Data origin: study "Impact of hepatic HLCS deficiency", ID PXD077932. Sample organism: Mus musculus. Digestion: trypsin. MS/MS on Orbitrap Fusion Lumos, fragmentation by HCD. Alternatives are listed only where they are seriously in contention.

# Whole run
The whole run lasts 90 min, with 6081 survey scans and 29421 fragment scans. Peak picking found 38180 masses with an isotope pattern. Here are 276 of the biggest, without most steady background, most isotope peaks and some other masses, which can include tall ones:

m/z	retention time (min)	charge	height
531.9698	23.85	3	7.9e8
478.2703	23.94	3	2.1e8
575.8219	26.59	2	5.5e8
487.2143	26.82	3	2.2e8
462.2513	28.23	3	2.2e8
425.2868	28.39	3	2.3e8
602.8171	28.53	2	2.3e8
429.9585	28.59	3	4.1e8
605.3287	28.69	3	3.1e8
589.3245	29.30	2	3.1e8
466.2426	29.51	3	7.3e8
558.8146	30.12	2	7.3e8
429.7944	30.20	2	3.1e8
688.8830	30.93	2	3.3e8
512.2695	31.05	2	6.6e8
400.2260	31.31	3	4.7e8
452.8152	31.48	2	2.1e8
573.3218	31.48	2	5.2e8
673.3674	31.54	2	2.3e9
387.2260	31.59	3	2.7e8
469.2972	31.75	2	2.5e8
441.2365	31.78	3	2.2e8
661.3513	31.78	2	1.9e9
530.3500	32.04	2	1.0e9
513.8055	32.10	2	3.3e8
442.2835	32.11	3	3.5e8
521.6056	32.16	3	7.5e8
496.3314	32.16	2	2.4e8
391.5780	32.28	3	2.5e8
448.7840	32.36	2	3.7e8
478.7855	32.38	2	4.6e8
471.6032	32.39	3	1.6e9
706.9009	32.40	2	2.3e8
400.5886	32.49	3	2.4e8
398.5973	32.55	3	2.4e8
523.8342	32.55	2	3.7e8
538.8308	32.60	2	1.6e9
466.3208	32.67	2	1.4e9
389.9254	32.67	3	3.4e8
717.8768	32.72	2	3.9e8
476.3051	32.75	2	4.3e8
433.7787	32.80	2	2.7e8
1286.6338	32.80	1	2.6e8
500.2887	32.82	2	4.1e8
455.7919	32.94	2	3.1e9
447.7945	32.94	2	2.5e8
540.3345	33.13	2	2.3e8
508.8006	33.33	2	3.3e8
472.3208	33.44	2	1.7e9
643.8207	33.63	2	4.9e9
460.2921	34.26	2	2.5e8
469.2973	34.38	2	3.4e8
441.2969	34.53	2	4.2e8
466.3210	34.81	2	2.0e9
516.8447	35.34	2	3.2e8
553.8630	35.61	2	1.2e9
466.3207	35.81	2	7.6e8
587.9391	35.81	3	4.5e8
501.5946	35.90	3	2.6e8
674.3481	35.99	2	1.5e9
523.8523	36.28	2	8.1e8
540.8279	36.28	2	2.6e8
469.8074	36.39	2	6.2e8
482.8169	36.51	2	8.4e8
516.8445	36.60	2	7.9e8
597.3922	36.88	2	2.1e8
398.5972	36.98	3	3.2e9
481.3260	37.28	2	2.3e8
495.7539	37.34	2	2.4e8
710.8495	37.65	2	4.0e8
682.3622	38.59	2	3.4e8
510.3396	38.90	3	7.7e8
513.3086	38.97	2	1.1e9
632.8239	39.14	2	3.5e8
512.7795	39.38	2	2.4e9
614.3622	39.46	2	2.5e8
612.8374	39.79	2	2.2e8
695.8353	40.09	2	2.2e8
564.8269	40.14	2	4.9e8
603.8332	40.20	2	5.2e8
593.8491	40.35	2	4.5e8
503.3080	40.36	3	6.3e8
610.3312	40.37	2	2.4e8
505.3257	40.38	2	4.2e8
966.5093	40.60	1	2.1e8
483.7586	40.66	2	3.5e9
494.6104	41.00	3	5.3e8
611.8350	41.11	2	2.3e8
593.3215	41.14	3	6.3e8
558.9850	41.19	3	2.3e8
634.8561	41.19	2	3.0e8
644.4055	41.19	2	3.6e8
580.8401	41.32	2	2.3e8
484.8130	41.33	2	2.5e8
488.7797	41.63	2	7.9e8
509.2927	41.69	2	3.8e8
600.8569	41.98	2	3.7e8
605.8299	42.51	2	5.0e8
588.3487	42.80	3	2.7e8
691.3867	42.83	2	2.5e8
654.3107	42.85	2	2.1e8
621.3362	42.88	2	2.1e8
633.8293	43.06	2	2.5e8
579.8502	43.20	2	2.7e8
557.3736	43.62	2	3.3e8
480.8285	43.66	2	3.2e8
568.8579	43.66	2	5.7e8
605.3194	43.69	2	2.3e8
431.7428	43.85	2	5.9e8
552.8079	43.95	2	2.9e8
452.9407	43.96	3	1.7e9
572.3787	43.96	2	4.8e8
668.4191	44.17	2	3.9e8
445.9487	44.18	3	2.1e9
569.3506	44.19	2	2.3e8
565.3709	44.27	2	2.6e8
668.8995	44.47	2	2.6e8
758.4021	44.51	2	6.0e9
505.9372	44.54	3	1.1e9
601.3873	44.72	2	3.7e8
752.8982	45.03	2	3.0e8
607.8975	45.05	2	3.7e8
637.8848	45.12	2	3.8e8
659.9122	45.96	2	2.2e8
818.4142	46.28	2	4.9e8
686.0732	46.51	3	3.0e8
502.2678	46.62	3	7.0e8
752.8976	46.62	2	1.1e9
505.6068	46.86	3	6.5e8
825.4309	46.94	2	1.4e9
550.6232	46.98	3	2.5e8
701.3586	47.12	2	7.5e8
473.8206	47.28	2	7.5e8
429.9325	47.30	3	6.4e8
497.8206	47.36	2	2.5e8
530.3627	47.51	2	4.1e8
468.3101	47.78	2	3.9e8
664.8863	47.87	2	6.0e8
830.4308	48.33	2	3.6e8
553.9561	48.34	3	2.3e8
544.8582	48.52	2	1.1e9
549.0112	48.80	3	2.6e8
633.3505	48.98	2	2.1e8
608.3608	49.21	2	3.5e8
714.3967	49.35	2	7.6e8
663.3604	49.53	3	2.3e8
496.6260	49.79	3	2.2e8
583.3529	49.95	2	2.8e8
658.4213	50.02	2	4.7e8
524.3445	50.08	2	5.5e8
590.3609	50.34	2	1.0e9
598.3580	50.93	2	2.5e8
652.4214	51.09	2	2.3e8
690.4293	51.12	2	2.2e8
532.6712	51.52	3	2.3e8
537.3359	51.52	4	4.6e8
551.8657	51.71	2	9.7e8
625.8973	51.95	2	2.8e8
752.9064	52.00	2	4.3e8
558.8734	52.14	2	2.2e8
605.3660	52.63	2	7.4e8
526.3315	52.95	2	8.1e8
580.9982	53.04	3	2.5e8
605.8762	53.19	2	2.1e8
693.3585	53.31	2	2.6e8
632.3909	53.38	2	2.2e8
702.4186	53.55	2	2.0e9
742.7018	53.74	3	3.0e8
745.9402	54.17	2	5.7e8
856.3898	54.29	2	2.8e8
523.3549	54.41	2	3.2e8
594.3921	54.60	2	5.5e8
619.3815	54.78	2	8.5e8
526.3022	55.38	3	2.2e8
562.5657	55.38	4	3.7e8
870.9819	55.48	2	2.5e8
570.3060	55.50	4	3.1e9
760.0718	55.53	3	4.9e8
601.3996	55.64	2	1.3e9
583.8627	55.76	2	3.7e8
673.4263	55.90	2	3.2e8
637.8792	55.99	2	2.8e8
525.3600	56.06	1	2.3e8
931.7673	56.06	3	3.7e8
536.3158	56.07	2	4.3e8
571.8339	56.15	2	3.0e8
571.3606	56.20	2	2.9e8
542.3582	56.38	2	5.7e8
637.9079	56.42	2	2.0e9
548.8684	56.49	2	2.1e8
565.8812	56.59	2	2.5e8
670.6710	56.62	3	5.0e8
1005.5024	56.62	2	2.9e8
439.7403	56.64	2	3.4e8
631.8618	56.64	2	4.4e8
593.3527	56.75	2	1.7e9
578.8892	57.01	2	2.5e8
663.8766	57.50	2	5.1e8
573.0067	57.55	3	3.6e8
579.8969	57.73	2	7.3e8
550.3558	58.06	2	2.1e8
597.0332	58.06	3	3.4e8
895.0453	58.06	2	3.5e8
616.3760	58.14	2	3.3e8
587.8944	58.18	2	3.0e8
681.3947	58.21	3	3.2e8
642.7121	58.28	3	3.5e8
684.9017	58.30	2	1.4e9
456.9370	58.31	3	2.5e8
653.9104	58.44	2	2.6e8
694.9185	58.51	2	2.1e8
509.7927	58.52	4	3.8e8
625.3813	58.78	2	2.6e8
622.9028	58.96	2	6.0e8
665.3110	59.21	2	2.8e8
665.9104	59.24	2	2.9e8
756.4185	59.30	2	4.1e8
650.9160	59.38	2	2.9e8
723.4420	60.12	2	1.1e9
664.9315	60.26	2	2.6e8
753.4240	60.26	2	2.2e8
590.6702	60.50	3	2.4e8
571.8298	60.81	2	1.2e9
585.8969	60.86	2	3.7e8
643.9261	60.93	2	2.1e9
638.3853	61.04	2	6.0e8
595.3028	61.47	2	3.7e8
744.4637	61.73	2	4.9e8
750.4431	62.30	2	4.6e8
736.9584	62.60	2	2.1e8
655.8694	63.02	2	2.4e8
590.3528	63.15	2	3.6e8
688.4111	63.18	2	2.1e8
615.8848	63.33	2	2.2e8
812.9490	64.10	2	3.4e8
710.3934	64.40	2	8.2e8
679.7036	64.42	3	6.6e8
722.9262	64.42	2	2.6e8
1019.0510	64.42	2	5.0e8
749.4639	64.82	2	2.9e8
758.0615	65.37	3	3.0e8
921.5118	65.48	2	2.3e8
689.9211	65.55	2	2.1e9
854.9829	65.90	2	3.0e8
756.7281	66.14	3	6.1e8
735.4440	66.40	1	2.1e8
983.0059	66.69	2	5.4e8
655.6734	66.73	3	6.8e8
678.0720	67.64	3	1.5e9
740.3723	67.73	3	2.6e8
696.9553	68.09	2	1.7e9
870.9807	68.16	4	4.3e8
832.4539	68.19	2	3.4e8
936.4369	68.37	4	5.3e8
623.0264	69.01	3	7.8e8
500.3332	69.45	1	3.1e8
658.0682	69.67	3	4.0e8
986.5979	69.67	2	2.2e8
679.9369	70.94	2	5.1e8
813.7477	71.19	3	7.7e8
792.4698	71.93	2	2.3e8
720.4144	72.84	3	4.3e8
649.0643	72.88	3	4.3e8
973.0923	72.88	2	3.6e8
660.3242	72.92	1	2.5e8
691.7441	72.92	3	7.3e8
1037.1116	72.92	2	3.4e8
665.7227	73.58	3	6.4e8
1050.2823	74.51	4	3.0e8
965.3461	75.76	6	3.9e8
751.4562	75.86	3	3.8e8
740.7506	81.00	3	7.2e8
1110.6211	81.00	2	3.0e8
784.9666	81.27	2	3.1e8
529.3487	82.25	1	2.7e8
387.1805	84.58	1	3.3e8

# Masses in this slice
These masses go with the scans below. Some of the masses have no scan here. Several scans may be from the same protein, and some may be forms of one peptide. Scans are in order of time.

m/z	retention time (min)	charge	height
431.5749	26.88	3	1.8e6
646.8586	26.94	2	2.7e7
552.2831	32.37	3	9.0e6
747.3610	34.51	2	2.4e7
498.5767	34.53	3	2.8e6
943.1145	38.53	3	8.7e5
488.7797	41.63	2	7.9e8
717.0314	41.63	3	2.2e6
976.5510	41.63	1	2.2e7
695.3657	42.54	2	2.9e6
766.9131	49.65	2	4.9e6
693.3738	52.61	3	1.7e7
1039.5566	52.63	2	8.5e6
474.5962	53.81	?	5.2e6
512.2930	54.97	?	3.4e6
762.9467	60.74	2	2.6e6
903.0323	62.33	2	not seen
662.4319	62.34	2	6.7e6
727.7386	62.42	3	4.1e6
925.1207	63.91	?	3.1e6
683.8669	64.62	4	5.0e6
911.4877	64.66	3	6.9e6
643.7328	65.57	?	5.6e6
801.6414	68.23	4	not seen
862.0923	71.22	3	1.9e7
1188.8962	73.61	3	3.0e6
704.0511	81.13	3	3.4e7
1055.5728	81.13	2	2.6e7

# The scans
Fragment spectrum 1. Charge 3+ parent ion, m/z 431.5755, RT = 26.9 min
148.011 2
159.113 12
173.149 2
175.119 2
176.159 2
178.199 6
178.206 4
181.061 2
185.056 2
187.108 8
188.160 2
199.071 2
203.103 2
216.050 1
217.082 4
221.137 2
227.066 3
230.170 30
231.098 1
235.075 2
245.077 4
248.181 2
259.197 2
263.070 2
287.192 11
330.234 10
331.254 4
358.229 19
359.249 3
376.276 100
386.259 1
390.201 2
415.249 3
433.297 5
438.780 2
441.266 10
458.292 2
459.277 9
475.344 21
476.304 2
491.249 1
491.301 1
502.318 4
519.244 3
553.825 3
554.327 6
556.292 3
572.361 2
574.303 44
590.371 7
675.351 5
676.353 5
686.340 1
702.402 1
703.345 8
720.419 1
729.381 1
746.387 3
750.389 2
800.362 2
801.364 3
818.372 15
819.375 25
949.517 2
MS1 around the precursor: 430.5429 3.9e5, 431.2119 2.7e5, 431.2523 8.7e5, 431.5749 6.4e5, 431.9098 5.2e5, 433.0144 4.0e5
Labelled peaks: 199.071 is internal TD-18, 217.082 is internal TD, 227.066 is internal DE-18, 230.170 is tag ion, 245.077 is internal DE, 259.197 is a1, 287.192 is b1, 330.234 is a2, 358.229 is b2, 359.249 is y1-17, 376.276 is y1, 441.266 is b3-18, 459.277 is b3, 475.344 is y2, 556.292 is b4-18, 572.361 is y3-18, 574.303 is b4, 590.371 is y3, 675.351 is a5, 703.345 is b5, 800.362 is b6-18, 818.372 is b6
Plausible peptides: {"(tmt)-GATDEDVK(tmt)": "99%"}

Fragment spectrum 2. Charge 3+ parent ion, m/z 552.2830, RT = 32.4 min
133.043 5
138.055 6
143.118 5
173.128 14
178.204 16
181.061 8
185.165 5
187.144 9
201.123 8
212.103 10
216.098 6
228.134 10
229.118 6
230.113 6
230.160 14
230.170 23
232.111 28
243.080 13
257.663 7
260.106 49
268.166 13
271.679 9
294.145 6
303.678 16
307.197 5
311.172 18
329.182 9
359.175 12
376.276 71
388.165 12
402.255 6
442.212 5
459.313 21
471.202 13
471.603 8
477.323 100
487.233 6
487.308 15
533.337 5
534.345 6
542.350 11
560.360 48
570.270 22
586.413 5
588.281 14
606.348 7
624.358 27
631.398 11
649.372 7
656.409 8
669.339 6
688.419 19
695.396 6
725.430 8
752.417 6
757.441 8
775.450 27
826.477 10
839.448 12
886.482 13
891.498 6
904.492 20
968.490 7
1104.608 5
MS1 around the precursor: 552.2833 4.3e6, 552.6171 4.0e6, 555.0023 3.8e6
Labelled peaks: -
Plausible peptides: no peptide assigned

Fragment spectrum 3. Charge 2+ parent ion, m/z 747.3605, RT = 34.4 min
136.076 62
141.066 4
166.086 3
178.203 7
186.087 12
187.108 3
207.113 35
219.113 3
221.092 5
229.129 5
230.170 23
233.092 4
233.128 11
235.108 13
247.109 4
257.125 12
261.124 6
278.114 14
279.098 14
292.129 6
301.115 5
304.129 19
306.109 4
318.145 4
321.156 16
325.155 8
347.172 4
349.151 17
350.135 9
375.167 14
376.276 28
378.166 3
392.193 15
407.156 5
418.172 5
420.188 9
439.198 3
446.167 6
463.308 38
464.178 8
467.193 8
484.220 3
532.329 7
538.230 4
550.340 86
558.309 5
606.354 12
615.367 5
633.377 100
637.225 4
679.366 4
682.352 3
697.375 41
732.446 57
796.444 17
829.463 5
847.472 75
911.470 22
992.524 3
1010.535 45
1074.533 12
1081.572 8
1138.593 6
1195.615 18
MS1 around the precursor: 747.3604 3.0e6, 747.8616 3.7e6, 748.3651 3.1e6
Labelled peaks: 136.076 is imm(Y), 186.087 is internal GGA, 207.113 is a2, 230.170 is tag ion, 235.108 is b2, 278.114 is internal YGG, 292.129 is b3, 321.156 is a4, 349.151 is b4, 350.135 is internal AYD, 376.276 is y1, 378.166 is internal YDV, 392.193 is a5, 407.156 is internal GAYD, 420.188 is b5, 463.308 is y2, 532.329 is y3-18, 550.340 is y3, 633.377 is y4-64, 679.366 is y4-18, 697.375 is y4, 732.446 is y5-64, 796.444 is y5, 847.472 is y6-64, 911.470 is y6, 1010.535 is y7-64, 1074.533 is y7, 1081.572 is y8-64, 1138.593 is y9-64, 1195.615 is y10-64
Plausible peptides: {"AYGGAYDVM(ox)SSK(tmt)": "99%"}

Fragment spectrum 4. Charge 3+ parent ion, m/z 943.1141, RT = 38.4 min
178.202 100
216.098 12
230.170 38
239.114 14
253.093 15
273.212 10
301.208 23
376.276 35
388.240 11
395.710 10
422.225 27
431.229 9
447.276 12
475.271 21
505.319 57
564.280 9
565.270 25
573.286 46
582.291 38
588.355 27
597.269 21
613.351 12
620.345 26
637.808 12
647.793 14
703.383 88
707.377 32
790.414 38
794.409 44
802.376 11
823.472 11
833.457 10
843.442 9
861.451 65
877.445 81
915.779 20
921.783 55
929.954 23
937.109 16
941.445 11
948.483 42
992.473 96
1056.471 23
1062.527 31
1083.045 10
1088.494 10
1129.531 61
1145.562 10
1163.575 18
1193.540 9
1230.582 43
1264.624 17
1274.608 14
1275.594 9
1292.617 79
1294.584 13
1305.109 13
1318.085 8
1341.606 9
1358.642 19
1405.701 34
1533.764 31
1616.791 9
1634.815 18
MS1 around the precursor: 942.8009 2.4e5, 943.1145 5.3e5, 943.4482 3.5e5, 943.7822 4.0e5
Labelled peaks: 216.098 is internal NT, 230.170 is tag ion, 239.114 is internal TH, 253.093 is internal HD, 273.212 is a1, 301.208 is b1, 376.276 is y1, 388.240 is b2, 447.276 is a3, 475.271 is b3, 505.319 is y2, 565.270 is y8-64^2+, 588.355 is b4, 597.269 is y8^2+, 620.345 is y3, 647.793 is y9^2+, 703.383 is b5, 707.377 is y4, 790.414 is b6, 794.409 is y5, 833.457 is a7, 843.442 is b7-18, 861.451 is b7, 877.445 is y6-64, 921.783 is parent-64^3+, 937.109 is parent-18^3+, 941.445 is y6, 948.483 is b8, 992.473 is y7-64, 1056.471 is y7, 1062.527 is b9, 1129.531 is y8-64, 1145.562 is b10-18, 1163.575 is b10, 1193.540 is y8, 1230.582 is y9-64, 1264.624 is a11, 1274.608 is b11-18, 1275.594 is b11-17, 1292.617 is b11, 1294.584 is y9, 1358.642 is y10-64, 1405.701 is b12, 1533.764 is b13, 1616.791 is b14-18, 1634.815 is b14
Plausible peptides: {"(tmt)-ASSIDSASNTELQTHDM(ox)SSDEK(tmt)": "99%"}

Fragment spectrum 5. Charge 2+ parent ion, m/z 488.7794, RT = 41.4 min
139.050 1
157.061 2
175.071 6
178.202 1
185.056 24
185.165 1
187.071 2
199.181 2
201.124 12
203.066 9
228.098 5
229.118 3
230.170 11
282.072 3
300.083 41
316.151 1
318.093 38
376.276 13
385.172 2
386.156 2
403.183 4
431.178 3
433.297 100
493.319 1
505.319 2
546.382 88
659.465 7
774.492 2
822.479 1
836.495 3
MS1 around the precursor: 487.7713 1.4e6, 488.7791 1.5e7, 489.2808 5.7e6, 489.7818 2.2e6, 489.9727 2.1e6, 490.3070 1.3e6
Labelled peaks: 175.071 is a2, 185.056 is b2-18, 201.124 is internal DI-28, 203.066 is b2, 229.118 is internal DI, 230.170 is tag ion, 300.083 is b3-18, 316.151 is internal SDI, 318.093 is b3, 376.276 is y1, 403.183 is a4, 431.178 is b4, 433.297 is y2, 546.382 is y3, 659.465 is y4, 774.492 is y5
Plausible peptides: {"DSDILGK(tmt)": "98%"}

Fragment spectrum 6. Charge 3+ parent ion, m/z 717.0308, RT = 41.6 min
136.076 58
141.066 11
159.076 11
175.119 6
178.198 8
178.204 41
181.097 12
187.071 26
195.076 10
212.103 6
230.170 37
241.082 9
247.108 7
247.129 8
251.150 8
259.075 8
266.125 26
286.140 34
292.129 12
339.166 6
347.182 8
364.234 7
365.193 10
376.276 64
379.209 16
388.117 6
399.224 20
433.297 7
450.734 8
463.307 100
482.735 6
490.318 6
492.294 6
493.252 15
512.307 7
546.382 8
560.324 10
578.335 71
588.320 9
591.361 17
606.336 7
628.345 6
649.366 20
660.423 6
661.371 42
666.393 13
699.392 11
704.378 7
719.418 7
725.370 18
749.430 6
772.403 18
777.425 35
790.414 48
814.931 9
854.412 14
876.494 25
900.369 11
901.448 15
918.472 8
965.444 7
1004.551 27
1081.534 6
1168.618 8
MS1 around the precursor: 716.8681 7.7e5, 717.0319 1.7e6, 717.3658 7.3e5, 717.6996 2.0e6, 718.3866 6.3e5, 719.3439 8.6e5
Labelled peaks: 136.076 is imm(Y), 159.076 is a2, 187.071 is b2, 230.170 is tag ion, 251.150 is internal IH, 266.125 is internal HQ, 286.140 is b3, 292.129 is internal QY, 364.234 is internal LIH, 365.193 is internal HQV, 376.276 is y1, 379.209 is internal IHQ, 399.224 is b4, 463.307 is y2, 482.735 is y6-18^2+, 492.294 is internal LIHQ, 493.252 is internal HQVQ, 512.307 is b5, 560.324 is y3-18, 578.335 is y3, 649.366 is b6, 661.371 is y4-64, 725.370 is y4, 749.430 is a7, 777.425 is b7, 790.414 is y5-64, 854.412 is y5, 876.494 is b8, 918.472 is y6-64, 965.444 is y6-17, 1004.551 is b9, 1081.534 is y7-64
Plausible peptides: {"GEVLIHQVQYQEM(ox)DSK(tmt)": "99%"}

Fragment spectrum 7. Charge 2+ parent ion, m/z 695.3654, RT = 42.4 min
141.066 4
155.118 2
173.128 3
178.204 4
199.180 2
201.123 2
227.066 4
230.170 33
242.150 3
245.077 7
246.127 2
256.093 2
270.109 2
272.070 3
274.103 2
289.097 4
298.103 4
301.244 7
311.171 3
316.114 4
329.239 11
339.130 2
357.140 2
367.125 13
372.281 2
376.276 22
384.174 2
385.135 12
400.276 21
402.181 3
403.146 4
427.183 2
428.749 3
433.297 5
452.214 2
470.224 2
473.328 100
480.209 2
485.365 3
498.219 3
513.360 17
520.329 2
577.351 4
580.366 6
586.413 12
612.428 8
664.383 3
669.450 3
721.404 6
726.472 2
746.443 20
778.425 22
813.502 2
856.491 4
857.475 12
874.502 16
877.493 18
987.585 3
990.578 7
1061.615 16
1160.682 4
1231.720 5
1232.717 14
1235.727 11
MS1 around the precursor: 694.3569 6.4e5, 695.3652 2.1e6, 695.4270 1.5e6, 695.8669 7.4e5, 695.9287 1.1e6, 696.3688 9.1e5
Labelled peaks: 173.128 is internal SI-28, 201.123 is internal SI, 227.066 is b2-18, 230.170 is tag ion, 242.150 is internal IQ, 245.077 is b2, 256.093 is internal DAS-18, 274.103 is internal DAS, 289.097 is internal QC(cam), 298.103 is b3-18, 316.114 is b3, 376.276 is y1, 385.135 is b4-18, 402.181 is internal IQC(cam), 403.146 is b4, 473.328 is y2, 498.219 is b5-18, 586.413 is y3, 746.443 is y4, 857.475 is y5-17, 874.502 is y5, 987.585 is y6
Plausible peptides: {"EDASIQC(cam)LPK(tmt)": "99%"}

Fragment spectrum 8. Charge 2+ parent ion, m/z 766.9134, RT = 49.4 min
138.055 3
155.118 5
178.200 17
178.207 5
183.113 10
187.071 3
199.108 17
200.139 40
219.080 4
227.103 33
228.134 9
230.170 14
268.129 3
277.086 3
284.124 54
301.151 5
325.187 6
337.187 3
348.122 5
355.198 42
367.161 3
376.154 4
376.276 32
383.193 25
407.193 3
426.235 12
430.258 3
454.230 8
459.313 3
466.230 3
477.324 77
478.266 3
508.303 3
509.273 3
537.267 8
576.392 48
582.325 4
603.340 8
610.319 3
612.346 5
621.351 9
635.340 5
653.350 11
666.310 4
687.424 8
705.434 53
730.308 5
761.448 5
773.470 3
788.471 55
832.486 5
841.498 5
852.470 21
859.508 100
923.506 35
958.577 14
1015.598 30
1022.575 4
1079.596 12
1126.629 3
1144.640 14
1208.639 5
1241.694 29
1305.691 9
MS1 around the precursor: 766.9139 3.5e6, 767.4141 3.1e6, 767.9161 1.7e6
Labelled peaks: 200.139 is a2, 228.134 is b2, 230.170 is tag ion, 284.124 is internal PEG, 325.187 is b3, 348.122 is internal AM(ox)E, 376.154 is internal M(ox)EV, 376.276 is y1, 383.193 is internal PEGV, 426.235 is a4, 454.230 is b4, 459.313 is y2-18, 477.324 is y2, 576.392 is y3, 582.325 is a6, 610.319 is b6, 621.351 is y10-64^2+, 653.350 is y10^2+, 687.424 is y4-18, 705.434 is y4, 788.471 is y5-64, 852.470 is y5, 859.508 is y6-64, 923.506 is y6, 958.577 is y7-64, 1015.598 is y8-64, 1022.575 is y7, 1079.596 is y8, 1144.640 is y9-64, 1208.639 is y9, 1241.694 is y10-64, 1305.691 is y10
Plausible peptides: {"NLPEGVAM(ox)EVTK(tmt)": "99%"}

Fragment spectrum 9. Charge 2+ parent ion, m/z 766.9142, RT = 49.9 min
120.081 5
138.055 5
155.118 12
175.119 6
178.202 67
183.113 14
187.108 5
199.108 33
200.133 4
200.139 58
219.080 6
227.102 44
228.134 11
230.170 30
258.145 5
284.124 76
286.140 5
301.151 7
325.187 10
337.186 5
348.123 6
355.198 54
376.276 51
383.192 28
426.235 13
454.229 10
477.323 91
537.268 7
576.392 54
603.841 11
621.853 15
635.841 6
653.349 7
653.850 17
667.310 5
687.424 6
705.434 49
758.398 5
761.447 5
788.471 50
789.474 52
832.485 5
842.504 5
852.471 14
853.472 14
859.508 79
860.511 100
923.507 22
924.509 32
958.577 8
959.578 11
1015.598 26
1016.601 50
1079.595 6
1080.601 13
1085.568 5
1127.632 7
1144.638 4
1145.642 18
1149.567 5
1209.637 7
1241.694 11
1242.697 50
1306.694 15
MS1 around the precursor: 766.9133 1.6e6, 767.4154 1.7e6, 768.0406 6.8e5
The same precursor as scan 8. The peaks in common include scan 8's y1, y2, y3, y4, y5, y6, y8 and y10^2+.
Labelled peaks: 200.139 is a2, 228.134 is b2, 230.170 is tag ion, 284.124 is internal PEG, 286.140 is internal EGV, 325.187 is b3, 348.123 is internal AM(ox)E, 376.276 is y1, 383.192 is internal PEGV, 426.235 is a4, 454.229 is b4, 477.323 is y2, 576.392 is y3, 653.349 is y10^2+, 687.424 is y4-18, 705.434 is y4, 758.398 is parent-17^2+, 788.471 is y5-64, 852.471 is y5, 853.472 is y5 isotope, 859.508 is y6-64, 923.507 is y6, 958.577 is y7-64, 1015.598 is y8-64, 1079.595 is y8, 1144.638 is y9-64, 1241.694 is y10-64
Plausible peptides: {"NLPEGVAM(ox)EVTK(tmt)": "99%"}

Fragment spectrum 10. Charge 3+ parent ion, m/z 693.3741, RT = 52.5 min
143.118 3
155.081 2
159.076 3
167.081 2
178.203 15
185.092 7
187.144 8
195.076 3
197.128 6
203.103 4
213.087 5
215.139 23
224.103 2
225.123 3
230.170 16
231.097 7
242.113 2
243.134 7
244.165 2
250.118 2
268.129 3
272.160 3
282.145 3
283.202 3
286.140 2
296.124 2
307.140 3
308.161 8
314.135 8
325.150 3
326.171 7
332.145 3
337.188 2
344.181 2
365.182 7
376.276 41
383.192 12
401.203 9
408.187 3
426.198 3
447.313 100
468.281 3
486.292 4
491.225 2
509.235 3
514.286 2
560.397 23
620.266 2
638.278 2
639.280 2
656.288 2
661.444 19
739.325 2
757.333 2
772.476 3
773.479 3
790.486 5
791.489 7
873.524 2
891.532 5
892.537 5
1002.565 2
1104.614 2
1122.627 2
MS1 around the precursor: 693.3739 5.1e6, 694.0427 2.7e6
Labelled peaks: 155.081 is internal GP, 159.076 is internal TG, 167.081 is internal PS-18, 185.092 is internal PS, 203.103 is internal TT, 213.087 is internal TE-18, 215.139 is a2, 224.103 is internal GPS-18, 225.123 is b2-18, 230.170 is tag ion, 231.097 is internal TE, 242.113 is internal GPS, 243.134 is b2, 268.129 is internal PST-18, 272.160 is internal ITG, 286.140 is internal PST, 314.135 is internal TTE-18, 326.171 is b3-18, 332.145 is internal TTE, 344.181 is b3, 376.276 is y1, 383.192 is b4-18, 401.203 is b4, 447.313 is y2, 486.292 is a5, 514.286 is b5, 560.397 is y3, 661.444 is y4, 772.476 is y5-18, 790.486 is y5, 873.524 is y6-18, 891.532 is y6, 892.537 is y6 isotope, 1002.565 is y7-18
Plausible peptides: {"EITGIGPSTTTETETIAK(tmt)": "99%"}

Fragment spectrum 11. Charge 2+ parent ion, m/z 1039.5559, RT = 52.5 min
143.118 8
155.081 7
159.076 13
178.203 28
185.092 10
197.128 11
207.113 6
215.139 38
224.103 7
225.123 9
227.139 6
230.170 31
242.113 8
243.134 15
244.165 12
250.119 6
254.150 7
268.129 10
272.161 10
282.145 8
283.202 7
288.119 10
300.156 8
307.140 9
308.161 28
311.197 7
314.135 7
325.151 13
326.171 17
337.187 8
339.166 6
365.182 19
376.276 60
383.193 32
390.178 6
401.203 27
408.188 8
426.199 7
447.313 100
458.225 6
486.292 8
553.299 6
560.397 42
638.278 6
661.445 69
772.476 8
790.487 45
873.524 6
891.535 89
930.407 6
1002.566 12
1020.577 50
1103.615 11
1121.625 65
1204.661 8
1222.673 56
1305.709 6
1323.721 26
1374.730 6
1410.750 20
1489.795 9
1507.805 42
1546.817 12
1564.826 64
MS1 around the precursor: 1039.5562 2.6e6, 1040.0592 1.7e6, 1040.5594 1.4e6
The same neutral mass as scan 10, at another charge and at about the same time. The peaks in common include scan 10's b2, b4, y1, y2, y3, y4, y5 and y6.
Labelled peaks: 155.081 is internal GP, 159.076 is internal TG, 185.092 is internal PS, 215.139 is a2, 224.103 is internal GPS-18, 225.123 is b2-18, 230.170 is tag ion, 242.113 is internal GPS, 243.134 is b2, 254.150 is internal ITG-18, 272.161 is internal ITG, 326.171 is b3-18, 376.276 is y1, 383.193 is b4-18, 401.203 is b4, 447.313 is y2, 553.299 is b6-18, 560.397 is y3, 661.445 is y4, 772.476 is y5-18, 790.487 is y5, 873.524 is y6-18, 891.535 is y6, 1002.566 is y7-18, 1020.577 is y7, 1103.615 is y8-18, 1121.625 is y8, 1204.661 is y9-18, 1222.673 is y9, 1305.709 is y10-18, 1323.721 is y10, 1410.750 is y11, 1489.795 is y12-18, 1507.805 is y12, 1546.817 is y13-18, 1564.826 is y13
Plausible peptides: {"EITGIGPSTTTETETIAK(tmt)": "99%"}

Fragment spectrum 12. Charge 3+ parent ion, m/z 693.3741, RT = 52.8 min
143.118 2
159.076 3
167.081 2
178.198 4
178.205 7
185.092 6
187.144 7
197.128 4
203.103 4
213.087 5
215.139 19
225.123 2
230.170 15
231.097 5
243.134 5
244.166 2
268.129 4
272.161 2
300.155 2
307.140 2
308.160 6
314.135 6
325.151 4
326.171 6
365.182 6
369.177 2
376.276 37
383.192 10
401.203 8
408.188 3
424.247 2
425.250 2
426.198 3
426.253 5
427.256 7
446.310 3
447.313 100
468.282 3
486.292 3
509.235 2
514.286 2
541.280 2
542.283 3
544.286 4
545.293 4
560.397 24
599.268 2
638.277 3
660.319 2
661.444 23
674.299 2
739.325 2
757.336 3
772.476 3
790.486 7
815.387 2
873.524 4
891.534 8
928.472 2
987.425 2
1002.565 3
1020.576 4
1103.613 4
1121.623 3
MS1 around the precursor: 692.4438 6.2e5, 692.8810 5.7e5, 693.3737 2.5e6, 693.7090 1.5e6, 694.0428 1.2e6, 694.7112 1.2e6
Same precursor as scan 10 and at about the same time. The peaks in common include scan 10's b4, b5, y1, y2, y3, y4, y5 and y6.
Labelled peaks: 159.076 is internal TG, 167.081 is internal PS-18, 185.092 is internal PS, 203.103 is internal TT, 213.087 is internal TE-18, 215.139 is a2, 225.123 is b2-18, 230.170 is tag ion, 231.097 is internal TE, 243.134 is b2, 272.161 is internal ITG, 326.171 is b3-18, 376.276 is y1, 383.192 is b4-18, 401.203 is b4, 447.313 is y2, 486.292 is a5, 514.286 is b5, 560.397 is y3, 661.444 is y4, 772.476 is y5-18, 790.486 is y5, 873.524 is y6-18, 891.534 is y6, 1002.565 is y7-18, 1020.576 is y7, 1103.613 is y8-18, 1121.623 is y8
Plausible peptides: {"EITGIGPSTTTETETIAK(tmt)": "99%"}

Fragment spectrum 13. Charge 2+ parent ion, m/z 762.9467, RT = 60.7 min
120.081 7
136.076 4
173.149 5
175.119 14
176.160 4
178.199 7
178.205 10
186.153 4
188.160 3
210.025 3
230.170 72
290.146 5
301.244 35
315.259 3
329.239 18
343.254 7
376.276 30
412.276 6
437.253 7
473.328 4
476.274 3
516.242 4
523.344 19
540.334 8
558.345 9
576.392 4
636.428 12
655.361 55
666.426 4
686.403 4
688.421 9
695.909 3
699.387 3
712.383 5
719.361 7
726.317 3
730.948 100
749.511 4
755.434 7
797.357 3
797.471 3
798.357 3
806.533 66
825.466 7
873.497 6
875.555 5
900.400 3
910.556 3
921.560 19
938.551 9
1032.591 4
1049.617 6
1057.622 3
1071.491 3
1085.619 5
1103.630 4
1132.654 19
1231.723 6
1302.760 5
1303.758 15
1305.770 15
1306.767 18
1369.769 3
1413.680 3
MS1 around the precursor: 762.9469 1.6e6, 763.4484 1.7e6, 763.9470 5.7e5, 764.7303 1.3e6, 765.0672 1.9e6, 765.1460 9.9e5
Labelled peaks: 120.081 is imm(F), 230.170 is tag ion, 301.244 is a1, 329.239 is b1, 376.276 is y1, 412.276 is b2-64, 476.274 is b2, 523.344 is y2, 540.334 is b3-64, 636.428 is y3, 655.361 is b4-64, 712.383 is b5-64, 719.361 is b4, 730.948 is parent-64^2+, 749.511 is y4, 806.533 is y5, 825.466 is b6-64, 921.560 is y6, 938.551 is b7-64, 1032.591 is y7-17, 1049.617 is y7, 1085.619 is b8-64, 1132.654 is y8-64
Plausible peptides: {"(tmt)-VM(ox)QN(deam)GLLFK(tmt)": "99%"}

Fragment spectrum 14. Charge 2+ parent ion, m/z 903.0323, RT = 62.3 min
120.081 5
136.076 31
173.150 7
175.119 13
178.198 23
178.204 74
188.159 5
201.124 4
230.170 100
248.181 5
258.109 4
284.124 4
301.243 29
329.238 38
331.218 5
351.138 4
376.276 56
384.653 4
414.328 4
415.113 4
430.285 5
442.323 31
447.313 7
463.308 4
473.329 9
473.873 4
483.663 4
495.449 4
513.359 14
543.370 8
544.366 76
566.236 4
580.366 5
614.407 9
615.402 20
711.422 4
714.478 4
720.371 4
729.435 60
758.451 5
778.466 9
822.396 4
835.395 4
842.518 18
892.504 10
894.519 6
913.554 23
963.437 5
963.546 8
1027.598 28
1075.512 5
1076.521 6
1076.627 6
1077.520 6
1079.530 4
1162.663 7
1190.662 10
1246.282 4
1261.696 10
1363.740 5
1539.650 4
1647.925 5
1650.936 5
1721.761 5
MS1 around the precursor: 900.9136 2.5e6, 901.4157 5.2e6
Labelled peaks: 136.076 is imm(Y), 230.170 is tag ion, 301.243 is a1, 329.238 is b1, 376.276 is y1, 414.328 is a2, 430.285 is y2-17, 442.323 is b2, 447.313 is y2, 513.359 is b3, 544.366 is y3, 614.407 is b4, 615.402 is y4, 711.422 is b5-18, 729.435 is b5, 778.466 is y5, 842.518 is b6, 892.504 is y6, 894.519 is parent-17^2+, 913.554 is b7, 963.546 is y7, 1027.598 is b8, 1076.627 is y8, 1162.663 is a9, 1190.662 is b9, 1261.696 is b10, 1363.740 is y11
Plausible peptides: {"(tmt)-VIATDLANYAPAK(tmt)": "99%"}

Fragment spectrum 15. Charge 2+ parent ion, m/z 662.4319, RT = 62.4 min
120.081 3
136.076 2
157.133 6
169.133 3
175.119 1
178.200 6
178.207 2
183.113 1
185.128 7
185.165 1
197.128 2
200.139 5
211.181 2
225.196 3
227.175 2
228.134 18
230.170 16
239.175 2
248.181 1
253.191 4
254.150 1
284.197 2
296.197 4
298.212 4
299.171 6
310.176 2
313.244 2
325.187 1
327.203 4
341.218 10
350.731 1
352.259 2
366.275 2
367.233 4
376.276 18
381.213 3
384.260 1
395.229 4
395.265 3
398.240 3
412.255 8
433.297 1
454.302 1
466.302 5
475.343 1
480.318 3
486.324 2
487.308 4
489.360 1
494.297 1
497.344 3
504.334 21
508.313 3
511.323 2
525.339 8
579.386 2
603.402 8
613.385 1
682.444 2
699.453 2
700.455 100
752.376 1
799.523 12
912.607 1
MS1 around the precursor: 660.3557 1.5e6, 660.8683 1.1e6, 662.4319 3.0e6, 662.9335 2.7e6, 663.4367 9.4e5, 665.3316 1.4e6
Labelled peaks: 157.133 is a2, 169.133 is internal VP-28, 185.128 is b2, 197.128 is internal VP, 200.139 is internal LN-28, 227.175 is internal LL, 228.134 is internal LN, 230.170 is tag ion, 296.197 is internal VPV, 298.212 is b3, 325.187 is internal PVQ, 327.203 is internal NLV, 341.218 is internal LLN, 376.276 is y1, 384.260 is a4, 395.229 is b4-17, 412.255 is b4, 454.302 is internal LLNL, 486.324 is y2-18, 487.308 is y2-17, 497.344 is a5, 504.334 is y2, 508.313 is b5-17, 525.339 is b5, 603.402 is y3, 682.444 is y4-18, 700.455 is y4, 799.523 is y5, 912.607 is y6
Plausible peptides: {"ALLNLVPVQK(tmt)": "99%"}

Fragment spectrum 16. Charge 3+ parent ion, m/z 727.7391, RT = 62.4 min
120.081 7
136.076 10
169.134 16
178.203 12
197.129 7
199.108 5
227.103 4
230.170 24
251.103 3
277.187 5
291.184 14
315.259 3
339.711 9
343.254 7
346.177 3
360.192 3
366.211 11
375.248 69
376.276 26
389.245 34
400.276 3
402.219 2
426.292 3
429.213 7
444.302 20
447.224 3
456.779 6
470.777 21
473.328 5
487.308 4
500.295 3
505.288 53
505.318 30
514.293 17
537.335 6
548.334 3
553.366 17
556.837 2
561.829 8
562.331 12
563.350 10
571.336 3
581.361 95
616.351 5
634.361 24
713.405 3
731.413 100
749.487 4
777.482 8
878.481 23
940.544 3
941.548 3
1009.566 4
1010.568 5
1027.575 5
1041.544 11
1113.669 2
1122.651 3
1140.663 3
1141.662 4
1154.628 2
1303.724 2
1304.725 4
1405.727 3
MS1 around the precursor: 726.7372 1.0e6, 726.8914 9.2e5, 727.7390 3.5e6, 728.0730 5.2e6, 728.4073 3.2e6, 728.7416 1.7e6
Labelled peaks: 120.081 is imm(F), 136.076 is imm(Y), 169.134 is internal PV-28, 197.129 is internal PV, 199.108 is internal PE-28, 227.103 is internal PE, 230.170 is tag ion, 251.103 is internal YS, 291.184 is b3^2+, 315.259 is a1, 339.711 is b4^2+, 343.254 is b1, 360.192 is internal PVY, 366.211 is y4^2+, 376.276 is y1, 389.245 is b5^2+, 426.292 is b2-18, 444.302 is b2, 447.224 is internal PVYS, 470.777 is b6^2+, 487.308 is y2-18, 505.288 is b7-18^2+, 505.318 is y2, 514.293 is b7^2+, 553.366 is a3, 561.829 is b8-18^2+, 563.350 is b3-18, 581.361 is b3, 616.351 is y3-18, 634.361 is y3, 713.405 is y4-18, 731.413 is y4, 749.487 is a5, 777.482 is b5, 878.481 is y5, 940.544 is b6, 941.548 is b6 isotope, 1009.566 is b7-18, 1010.568 is b7-18 isotope, 1027.575 is b7, 1041.544 is y6, 1122.651 is b8-18, 1140.663 is b8, 1141.662 is b8 isotope, 1154.628 is y7, 1303.724 is b9
Plausible peptides: {"(tmt)-ITHPVYSLYFPEEK(tmt)": "99%"}

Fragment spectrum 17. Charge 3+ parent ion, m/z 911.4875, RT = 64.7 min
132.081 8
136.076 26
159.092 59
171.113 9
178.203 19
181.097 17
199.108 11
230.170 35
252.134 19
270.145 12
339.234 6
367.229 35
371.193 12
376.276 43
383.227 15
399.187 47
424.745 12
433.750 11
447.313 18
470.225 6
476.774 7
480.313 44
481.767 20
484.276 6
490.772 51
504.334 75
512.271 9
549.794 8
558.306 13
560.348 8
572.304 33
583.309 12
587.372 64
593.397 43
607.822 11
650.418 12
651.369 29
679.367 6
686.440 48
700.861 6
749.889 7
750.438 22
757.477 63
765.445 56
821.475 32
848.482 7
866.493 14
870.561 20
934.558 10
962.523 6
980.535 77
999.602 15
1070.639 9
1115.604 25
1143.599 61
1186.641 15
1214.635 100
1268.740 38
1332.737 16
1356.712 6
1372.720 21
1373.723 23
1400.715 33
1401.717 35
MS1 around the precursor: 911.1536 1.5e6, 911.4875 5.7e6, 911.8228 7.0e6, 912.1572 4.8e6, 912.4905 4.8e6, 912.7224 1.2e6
Labelled peaks: 136.076 is imm(Y), 159.092 is imm(W), 171.113 is internal LG, 181.097 is internal PT-18, 199.108 is internal PT, 230.170 is tag ion, 252.134 is internal PTA-18, 270.145 is internal PTA, 339.234 is a1, 367.229 is b1, 376.276 is y1, 383.227 is b5^2+, 399.187 is internal PTAE, 424.745 is b6-18^2+, 433.750 is b6^2+, 447.313 is y2, 480.313 is b2, 481.767 is b7-18^2+, 490.772 is b7^2+, 504.334 is y3, 512.271 is internal PTAEI, 572.304 is b8^2+, 583.309 is internal PTAEIA, 587.372 is y4-64, 593.397 is b3, 607.822 is b9^2+, 650.418 is b4, 651.369 is y4, 686.440 is y5-64, 700.861 is b10^2+, 750.438 is y5, 757.477 is y6-64, 765.445 is b5, 821.475 is y6, 848.482 is b6-18, 866.493 is b6, 870.561 is y7-64, 934.558 is y7, 962.523 is b7-18, 980.535 is b7, 999.602 is y8-64, 1070.639 is y9-64, 1115.604 is a8, 1143.599 is b8, 1186.641 is a9, 1214.635 is b9, 1268.740 is y11-64, 1332.737 is y11, 1372.720 is a10, 1373.723 is a10 isotope, 1400.715 is b10, 1401.717 is b10 isotope
Plausible peptides: {"(tmt)-HLLGDTNYAWPTAEIAVM(ox)GAK(tmt)": "99%"}

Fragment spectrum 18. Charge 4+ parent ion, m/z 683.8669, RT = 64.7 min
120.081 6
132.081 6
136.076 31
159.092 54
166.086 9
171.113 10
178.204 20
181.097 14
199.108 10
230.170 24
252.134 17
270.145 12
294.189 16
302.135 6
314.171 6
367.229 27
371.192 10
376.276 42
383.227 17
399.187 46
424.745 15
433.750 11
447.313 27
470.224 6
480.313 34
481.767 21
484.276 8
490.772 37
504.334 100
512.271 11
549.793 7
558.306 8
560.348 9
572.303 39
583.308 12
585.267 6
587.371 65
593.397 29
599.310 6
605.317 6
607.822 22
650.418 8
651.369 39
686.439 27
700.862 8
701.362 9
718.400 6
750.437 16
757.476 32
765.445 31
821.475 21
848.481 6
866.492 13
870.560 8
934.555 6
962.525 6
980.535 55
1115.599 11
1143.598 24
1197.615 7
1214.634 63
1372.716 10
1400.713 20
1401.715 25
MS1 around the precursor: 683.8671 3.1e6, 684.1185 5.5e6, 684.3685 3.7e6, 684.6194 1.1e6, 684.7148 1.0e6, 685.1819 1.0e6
The same neutral mass as scan 17, in a different charge state and at about the same time. Recurring here: scan 17's b10^2+, y1, y2, y3, y4, y5, y6 and y7.
Labelled peaks: 136.076 is imm(Y), 159.092 is imm(W), 171.113 is internal LG, 181.097 is internal PT-18, 199.108 is internal PT, 230.170 is tag ion, 252.134 is internal PTA-18, 270.145 is internal PTA, 302.135 is internal TAE, 314.171 is internal AEI, 367.229 is b1, 376.276 is y1, 383.227 is b5^2+, 399.187 is internal PTAE, 424.745 is b6-18^2+, 433.750 is b6^2+, 447.313 is y2, 480.313 is b2, 481.767 is b7-18^2+, 490.772 is b7^2+, 504.334 is y3, 512.271 is internal PTAEI, 572.303 is b8^2+, 583.308 is internal PTAEIA, 587.371 is y4-64, 593.397 is b3, 599.310 is b9-17^2+, 607.822 is b9^2+, 650.418 is b4, 651.369 is y4, 686.439 is y5-64, 700.862 is b10^2+, 701.362 is b10^2+ isotope, 750.437 is y5, 757.476 is y6-64, 765.445 is b5, 821.475 is y6, 848.481 is b6-18, 866.492 is b6, 870.560 is y7-64, 934.555 is y7, 962.525 is b7-18, 980.535 is b7, 1115.599 is a8, 1143.598 is b8, 1197.615 is b9-17, 1214.634 is b9, 1372.716 is a10, 1400.713 is b10, 1401.715 is b10 isotope
Plausible peptides: {"(tmt)-HLLGDTNYAWPTAEIAVM(ox)GAK(tmt)": "99%"}

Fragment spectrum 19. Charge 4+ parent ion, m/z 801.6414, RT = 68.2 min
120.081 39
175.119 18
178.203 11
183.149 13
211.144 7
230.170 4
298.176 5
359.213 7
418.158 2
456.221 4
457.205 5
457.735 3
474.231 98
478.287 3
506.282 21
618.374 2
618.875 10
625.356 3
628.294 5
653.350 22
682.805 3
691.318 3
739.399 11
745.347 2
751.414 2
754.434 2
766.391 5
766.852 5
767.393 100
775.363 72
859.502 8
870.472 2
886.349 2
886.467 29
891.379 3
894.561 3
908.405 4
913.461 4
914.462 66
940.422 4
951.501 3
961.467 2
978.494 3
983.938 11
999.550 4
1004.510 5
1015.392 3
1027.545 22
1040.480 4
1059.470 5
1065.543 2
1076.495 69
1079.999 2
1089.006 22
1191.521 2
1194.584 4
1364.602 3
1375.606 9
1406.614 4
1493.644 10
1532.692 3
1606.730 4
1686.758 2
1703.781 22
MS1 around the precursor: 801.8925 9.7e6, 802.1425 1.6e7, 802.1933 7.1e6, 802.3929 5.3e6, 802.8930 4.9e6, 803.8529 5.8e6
Labelled peaks: 120.081 is imm(F), 175.119 is y1, 183.149 is internal LP-28, 211.144 is internal LP, 230.170 is tag ion, 298.176 is internal PLS, 359.213 is b1, 418.158 is internal SSQD, 456.221 is y4-18, 457.205 is y4-17, 474.231 is y4, 478.287 is a2, 506.282 is b2, 625.356 is a3, 628.294 is internal PLSSQD, 653.350 is b3, 682.805 is y11-17^2+, 691.318 is y11^2+, 739.399 is a4, 766.852 is y13-17^2+, 767.393 is b4, 775.363 is y13^2+, 886.349 is y7, 886.467 is a5, 914.462 is b5, 940.422 is y16^2+, 983.938 is y17^2+, 999.550 is a6, 1015.392 is y8, 1027.545 is b6, 1040.480 is y18^2+, 1079.999 is y19-18^2+, 1089.006 is y19^2+, 1364.602 is y11-17, 1532.692 is y13-17
Plausible peptides: {"(tmt)-EFFNFLPLSSQDPAPIREC(cam)HDPSDR": "99%"}

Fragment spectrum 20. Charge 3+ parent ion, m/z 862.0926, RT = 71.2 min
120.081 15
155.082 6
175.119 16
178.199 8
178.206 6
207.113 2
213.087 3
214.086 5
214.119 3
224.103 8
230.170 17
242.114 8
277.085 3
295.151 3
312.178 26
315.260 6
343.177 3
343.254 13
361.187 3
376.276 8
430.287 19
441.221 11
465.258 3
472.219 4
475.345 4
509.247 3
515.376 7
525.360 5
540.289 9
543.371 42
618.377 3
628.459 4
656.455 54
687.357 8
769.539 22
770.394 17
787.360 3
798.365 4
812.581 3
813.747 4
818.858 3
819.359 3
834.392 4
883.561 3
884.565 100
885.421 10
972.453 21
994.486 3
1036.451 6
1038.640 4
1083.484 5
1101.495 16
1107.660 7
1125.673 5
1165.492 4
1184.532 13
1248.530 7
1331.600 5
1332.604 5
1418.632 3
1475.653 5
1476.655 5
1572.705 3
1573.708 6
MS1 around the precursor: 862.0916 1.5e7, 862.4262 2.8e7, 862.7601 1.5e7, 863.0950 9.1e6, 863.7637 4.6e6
Labelled peaks: 120.081 is imm(F), 155.082 is internal PG, 175.119 is y1, 213.087 is internal DP, 224.103 is internal PGS-18, 230.170 is tag ion, 242.114 is internal PGS, 277.085 is internal M(ox)E, 295.151 is y2-17, 312.178 is y2, 315.260 is a1, 343.254 is b1, 430.287 is b2, 441.221 is y3, 515.376 is a3, 525.360 is b3-18, 540.289 is y4, 543.371 is b3, 628.459 is a4, 656.455 is b4, 687.357 is y5, 769.539 is b5, 770.394 is y6-64, 834.392 is y6, 884.565 is b6, 885.421 is y7-64, 972.453 is y8-64, 1036.451 is y8, 1038.640 is b8, 1101.495 is y9-64, 1107.660 is b9-18, 1125.673 is b9, 1165.492 is y9, 1248.530 is y10-64
Plausible peptides: {"(tmt)-ISLLLDPGSFM(ox)ESDM(ox)FVEHR": "99%"}

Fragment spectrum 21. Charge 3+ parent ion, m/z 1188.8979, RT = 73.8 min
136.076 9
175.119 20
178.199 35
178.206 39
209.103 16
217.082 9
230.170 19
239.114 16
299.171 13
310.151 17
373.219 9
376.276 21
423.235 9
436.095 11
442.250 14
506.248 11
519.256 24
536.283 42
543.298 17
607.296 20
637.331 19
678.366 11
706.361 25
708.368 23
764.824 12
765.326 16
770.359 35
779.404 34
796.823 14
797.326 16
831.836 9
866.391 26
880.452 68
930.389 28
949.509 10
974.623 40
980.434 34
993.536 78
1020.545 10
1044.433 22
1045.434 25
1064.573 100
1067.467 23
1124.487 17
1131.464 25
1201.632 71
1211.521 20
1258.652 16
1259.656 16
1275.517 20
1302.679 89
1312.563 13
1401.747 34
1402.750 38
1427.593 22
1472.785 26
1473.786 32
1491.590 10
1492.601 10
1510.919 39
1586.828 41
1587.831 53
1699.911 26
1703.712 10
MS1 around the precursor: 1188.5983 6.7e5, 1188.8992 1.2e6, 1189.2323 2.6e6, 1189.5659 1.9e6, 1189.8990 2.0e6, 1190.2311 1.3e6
Labelled peaks: 136.076 is imm(Y), 175.119 is y1, 209.103 is internal HA, 217.082 is internal TD, 230.170 is tag ion, 239.114 is internal TH, 299.171 is internal INA, 310.151 is internal THA, 423.235 is internal THAL, 442.250 is b2-64, 506.248 is b2, 519.256 is y4-17, 536.283 is y4, 543.298 is b3-64, 607.296 is b3, 637.331 is y5, 706.361 is b4-64, 708.368 is y6, 770.359 is b4, 779.404 is y7, 866.391 is b5-64, 880.452 is y8, 930.389 is b5, 980.434 is b6-64, 993.536 is y9, 1044.433 is b6, 1045.434 is b6 isotope, 1064.573 is y10, 1067.467 is b7-64, 1124.487 is b8-64, 1131.464 is b7, 1201.632 is y11, 1211.521 is b9-64, 1275.517 is b9, 1302.679 is y12, 1312.563 is b10-64, 1401.747 is y13, 1402.750 is y13 isotope, 1427.593 is b11-64, 1472.785 is y14, 1473.786 is y14 isotope, 1491.590 is b11, 1492.601 is b11 isotope, 1586.828 is y15, 1587.831 is y15 isotope, 1699.911 is y16
Plausible peptides: {"(tmt)-M(ox)ETYC(cam)NSGSTDTSSVINAVTHALTAATPYTR": "99%"}

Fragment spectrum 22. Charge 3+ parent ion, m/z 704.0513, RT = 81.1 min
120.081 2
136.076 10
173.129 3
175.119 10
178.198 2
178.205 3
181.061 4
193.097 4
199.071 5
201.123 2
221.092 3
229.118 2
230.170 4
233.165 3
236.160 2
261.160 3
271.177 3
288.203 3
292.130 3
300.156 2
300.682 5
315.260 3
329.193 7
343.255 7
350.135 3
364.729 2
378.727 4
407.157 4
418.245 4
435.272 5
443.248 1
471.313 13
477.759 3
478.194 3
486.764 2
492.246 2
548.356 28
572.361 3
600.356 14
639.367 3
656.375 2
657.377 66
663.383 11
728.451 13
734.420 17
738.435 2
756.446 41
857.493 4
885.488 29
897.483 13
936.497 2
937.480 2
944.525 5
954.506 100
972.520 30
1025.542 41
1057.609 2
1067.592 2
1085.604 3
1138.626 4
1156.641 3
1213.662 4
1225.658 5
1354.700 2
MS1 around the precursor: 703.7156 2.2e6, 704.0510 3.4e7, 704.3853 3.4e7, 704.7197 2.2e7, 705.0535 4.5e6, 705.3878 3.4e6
Labelled peaks: 120.081 is imm(F), 136.076 is imm(Y), 173.129 is internal SL-28, 175.119 is y1, 193.097 is internal GY-28, 201.123 is internal SL, 221.092 is internal GY, 229.118 is internal VE, 230.170 is tag ion, 233.165 is internal IF-28, 261.160 is internal IF, 271.177 is y2-17, 288.203 is y2, 292.130 is internal AGY, 300.156 is internal ADI, 315.260 is a1, 343.255 is b1, 350.135 is internal YAD, 407.157 is internal GYAD, 418.245 is y3-17, 435.272 is y3, 471.313 is b2, 477.759 is y8^2+, 548.356 is y4, 572.361 is a3, 600.356 is b3, 639.367 is b4-18, 657.377 is b4, 663.383 is y5, 728.451 is a5, 734.420 is y6, 738.435 is b5-18, 756.446 is b5, 857.493 is a6, 885.488 is b6, 897.483 is y7, 936.497 is y8-18, 937.480 is y8-17, 944.525 is a7, 954.506 is y8, 972.520 is b7, 1025.542 is y9, 1057.609 is a8, 1067.592 is b8-18, 1085.604 is b8, 1138.626 is y10, 1156.641 is b9, 1213.662 is b10, 1225.658 is y11, 1354.700 is y12
Plausible peptides: {"(tmt)-IQEGVESLAGYADIFLR": "99%"}

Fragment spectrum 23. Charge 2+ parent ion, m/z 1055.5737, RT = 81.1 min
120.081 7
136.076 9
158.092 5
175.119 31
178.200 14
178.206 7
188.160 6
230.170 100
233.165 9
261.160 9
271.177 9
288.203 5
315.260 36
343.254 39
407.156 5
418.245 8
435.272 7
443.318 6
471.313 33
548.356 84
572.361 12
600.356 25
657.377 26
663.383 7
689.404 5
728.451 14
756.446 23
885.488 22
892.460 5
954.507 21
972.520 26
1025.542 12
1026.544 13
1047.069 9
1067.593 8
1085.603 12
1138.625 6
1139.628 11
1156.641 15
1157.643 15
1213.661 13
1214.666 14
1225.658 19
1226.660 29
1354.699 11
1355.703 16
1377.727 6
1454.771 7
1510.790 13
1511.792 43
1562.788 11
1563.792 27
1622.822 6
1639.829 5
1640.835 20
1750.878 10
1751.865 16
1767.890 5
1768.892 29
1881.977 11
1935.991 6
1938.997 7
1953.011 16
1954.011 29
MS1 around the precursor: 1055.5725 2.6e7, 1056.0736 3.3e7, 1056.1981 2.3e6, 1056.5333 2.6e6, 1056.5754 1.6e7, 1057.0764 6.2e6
The same neutral mass as scan 22, in a different charge state and at about the same time. Shared peaks include that scan's y3, y4, y5, y8, y9, y10, y11 and y12.
Labelled peaks: 120.081 is imm(F), 136.076 is imm(Y), 158.092 is y1-17, 175.119 is y1, 230.170 is tag ion, 233.165 is internal IF-28, 261.160 is internal IF, 271.177 is y2-17, 288.203 is y2, 315.260 is a1, 343.254 is b1, 407.156 is internal GYAD, 418.245 is y3-17, 435.272 is y3, 443.318 is a2, 471.313 is b2, 548.356 is y4, 572.361 is a3, 600.356 is b3, 657.377 is b4, 663.383 is y5, 728.451 is a5, 756.446 is b5, 885.488 is b6, 954.507 is y8, 972.520 is b7, 1025.542 is y9, 1026.544 is y9 isotope, 1047.069 is parent-17^2+, 1067.593 is b8-18, 1085.603 is b8, 1138.625 is y10, 1156.641 is b9, 1157.643 is b9 isotope, 1213.661 is b10, 1214.666 is b10 isotope, 1225.658 is y11, 1226.660 is y11 isotope, 1354.699 is y12, 1355.703 is y12 isotope, 1510.790 is y14, 1562.788 is b13, 1639.829 is y15, 1750.878 is y16-17, 1767.890 is y16
Plausible peptides: {"(tmt)-IQEGVESLAGYADIFLR": "99%"}

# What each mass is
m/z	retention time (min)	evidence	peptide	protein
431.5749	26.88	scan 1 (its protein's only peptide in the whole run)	(tmt)-GATDEDVK(tmt)	Dnajb4 (rests on one peptide)
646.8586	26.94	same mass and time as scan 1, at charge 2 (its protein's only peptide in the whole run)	(tmt)-GATDEDVK(tmt)	Dnajb4 (rests on one peptide)
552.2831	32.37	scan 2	unknown	-
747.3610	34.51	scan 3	AYGGAYDVM(ox)SSK(tmt)	Pccb
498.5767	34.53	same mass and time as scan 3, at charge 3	AYGGAYDVM(ox)SSK(tmt)	Pccb
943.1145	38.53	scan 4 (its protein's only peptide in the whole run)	(tmt)-ASSIDSASNTELQTHDM(ox)SSDEK(tmt)	Lrba (rests on one peptide)
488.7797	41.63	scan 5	DSDILGK(tmt)	Hspe1
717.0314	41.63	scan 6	GEVLIHQVQYQEM(ox)DSK(tmt)	Cd163
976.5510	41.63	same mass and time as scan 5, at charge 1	DSDILGK(tmt)	Hspe1
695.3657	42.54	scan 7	EDASIQC(cam)LPK(tmt)	Cd163
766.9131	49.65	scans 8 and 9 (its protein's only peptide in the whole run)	NLPEGVAM(ox)EVTK(tmt)	Mrps10 (rests on one peptide)
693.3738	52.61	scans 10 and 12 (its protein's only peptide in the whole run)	EITGIGPSTTTETETIAK(tmt)	Vps26a (rests on one peptide)
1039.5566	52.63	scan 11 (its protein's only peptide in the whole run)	EITGIGPSTTTETETIAK(tmt)	Vps26a (rests on one peptide)
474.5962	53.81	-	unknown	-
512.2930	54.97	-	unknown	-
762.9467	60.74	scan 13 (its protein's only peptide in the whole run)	(tmt)-VM(ox)QN(deam)GLLFK(tmt)	Gpd1l (rests on one peptide)
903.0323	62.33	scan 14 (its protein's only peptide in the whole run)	(tmt)-VIATDLANYAPAK(tmt)	Scfd2 (rests on one peptide)
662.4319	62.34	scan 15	ALLNLVPVQK(tmt)	Slc4a1
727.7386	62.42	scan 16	(tmt)-ITHPVYSLYFPEEK(tmt)	Sec63
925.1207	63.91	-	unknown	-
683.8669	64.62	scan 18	(tmt)-HLLGDTNYAWPTAEIAVM(ox)GAK(tmt)	Pccb
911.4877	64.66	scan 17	(tmt)-HLLGDTNYAWPTAEIAVM(ox)GAK(tmt)	Pccb
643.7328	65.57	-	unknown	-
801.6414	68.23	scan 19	(tmt)-EFFNFLPLSSQDPAPIREC(cam)HDPSDR	Pccb
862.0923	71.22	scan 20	(tmt)-ISLLLDPGSFM(ox)ESDM(ox)FVEHR	Pccb
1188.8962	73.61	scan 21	(tmt)-M(ox)ETYC(cam)NSGSTDTSSVINAVTHALTAATPYTR	Bdh1
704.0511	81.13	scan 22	(tmt)-IQEGVESLAGYADIFLR	Pccb
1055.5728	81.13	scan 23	(tmt)-IQEGVESLAGYADIFLR	Pccb

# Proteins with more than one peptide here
- Scans 3, 17, 18, 19, 20, 22 and 23: 5 peptides of Propionyl-CoA carboxylase beta chain, mitochondrial (Pccb, Q99MN9). These scans cover residues 72-91, 168-184, 275-299 and 436-468 of its 541 residues.
- Scans 6 and 7: 2 peptides of Scavenger receptor cysteine-rich type 1 protein M130 (Cd163, Q2VLH6). These scans cover residues 1023-1032 and 1082-1097 of its 1121 residues.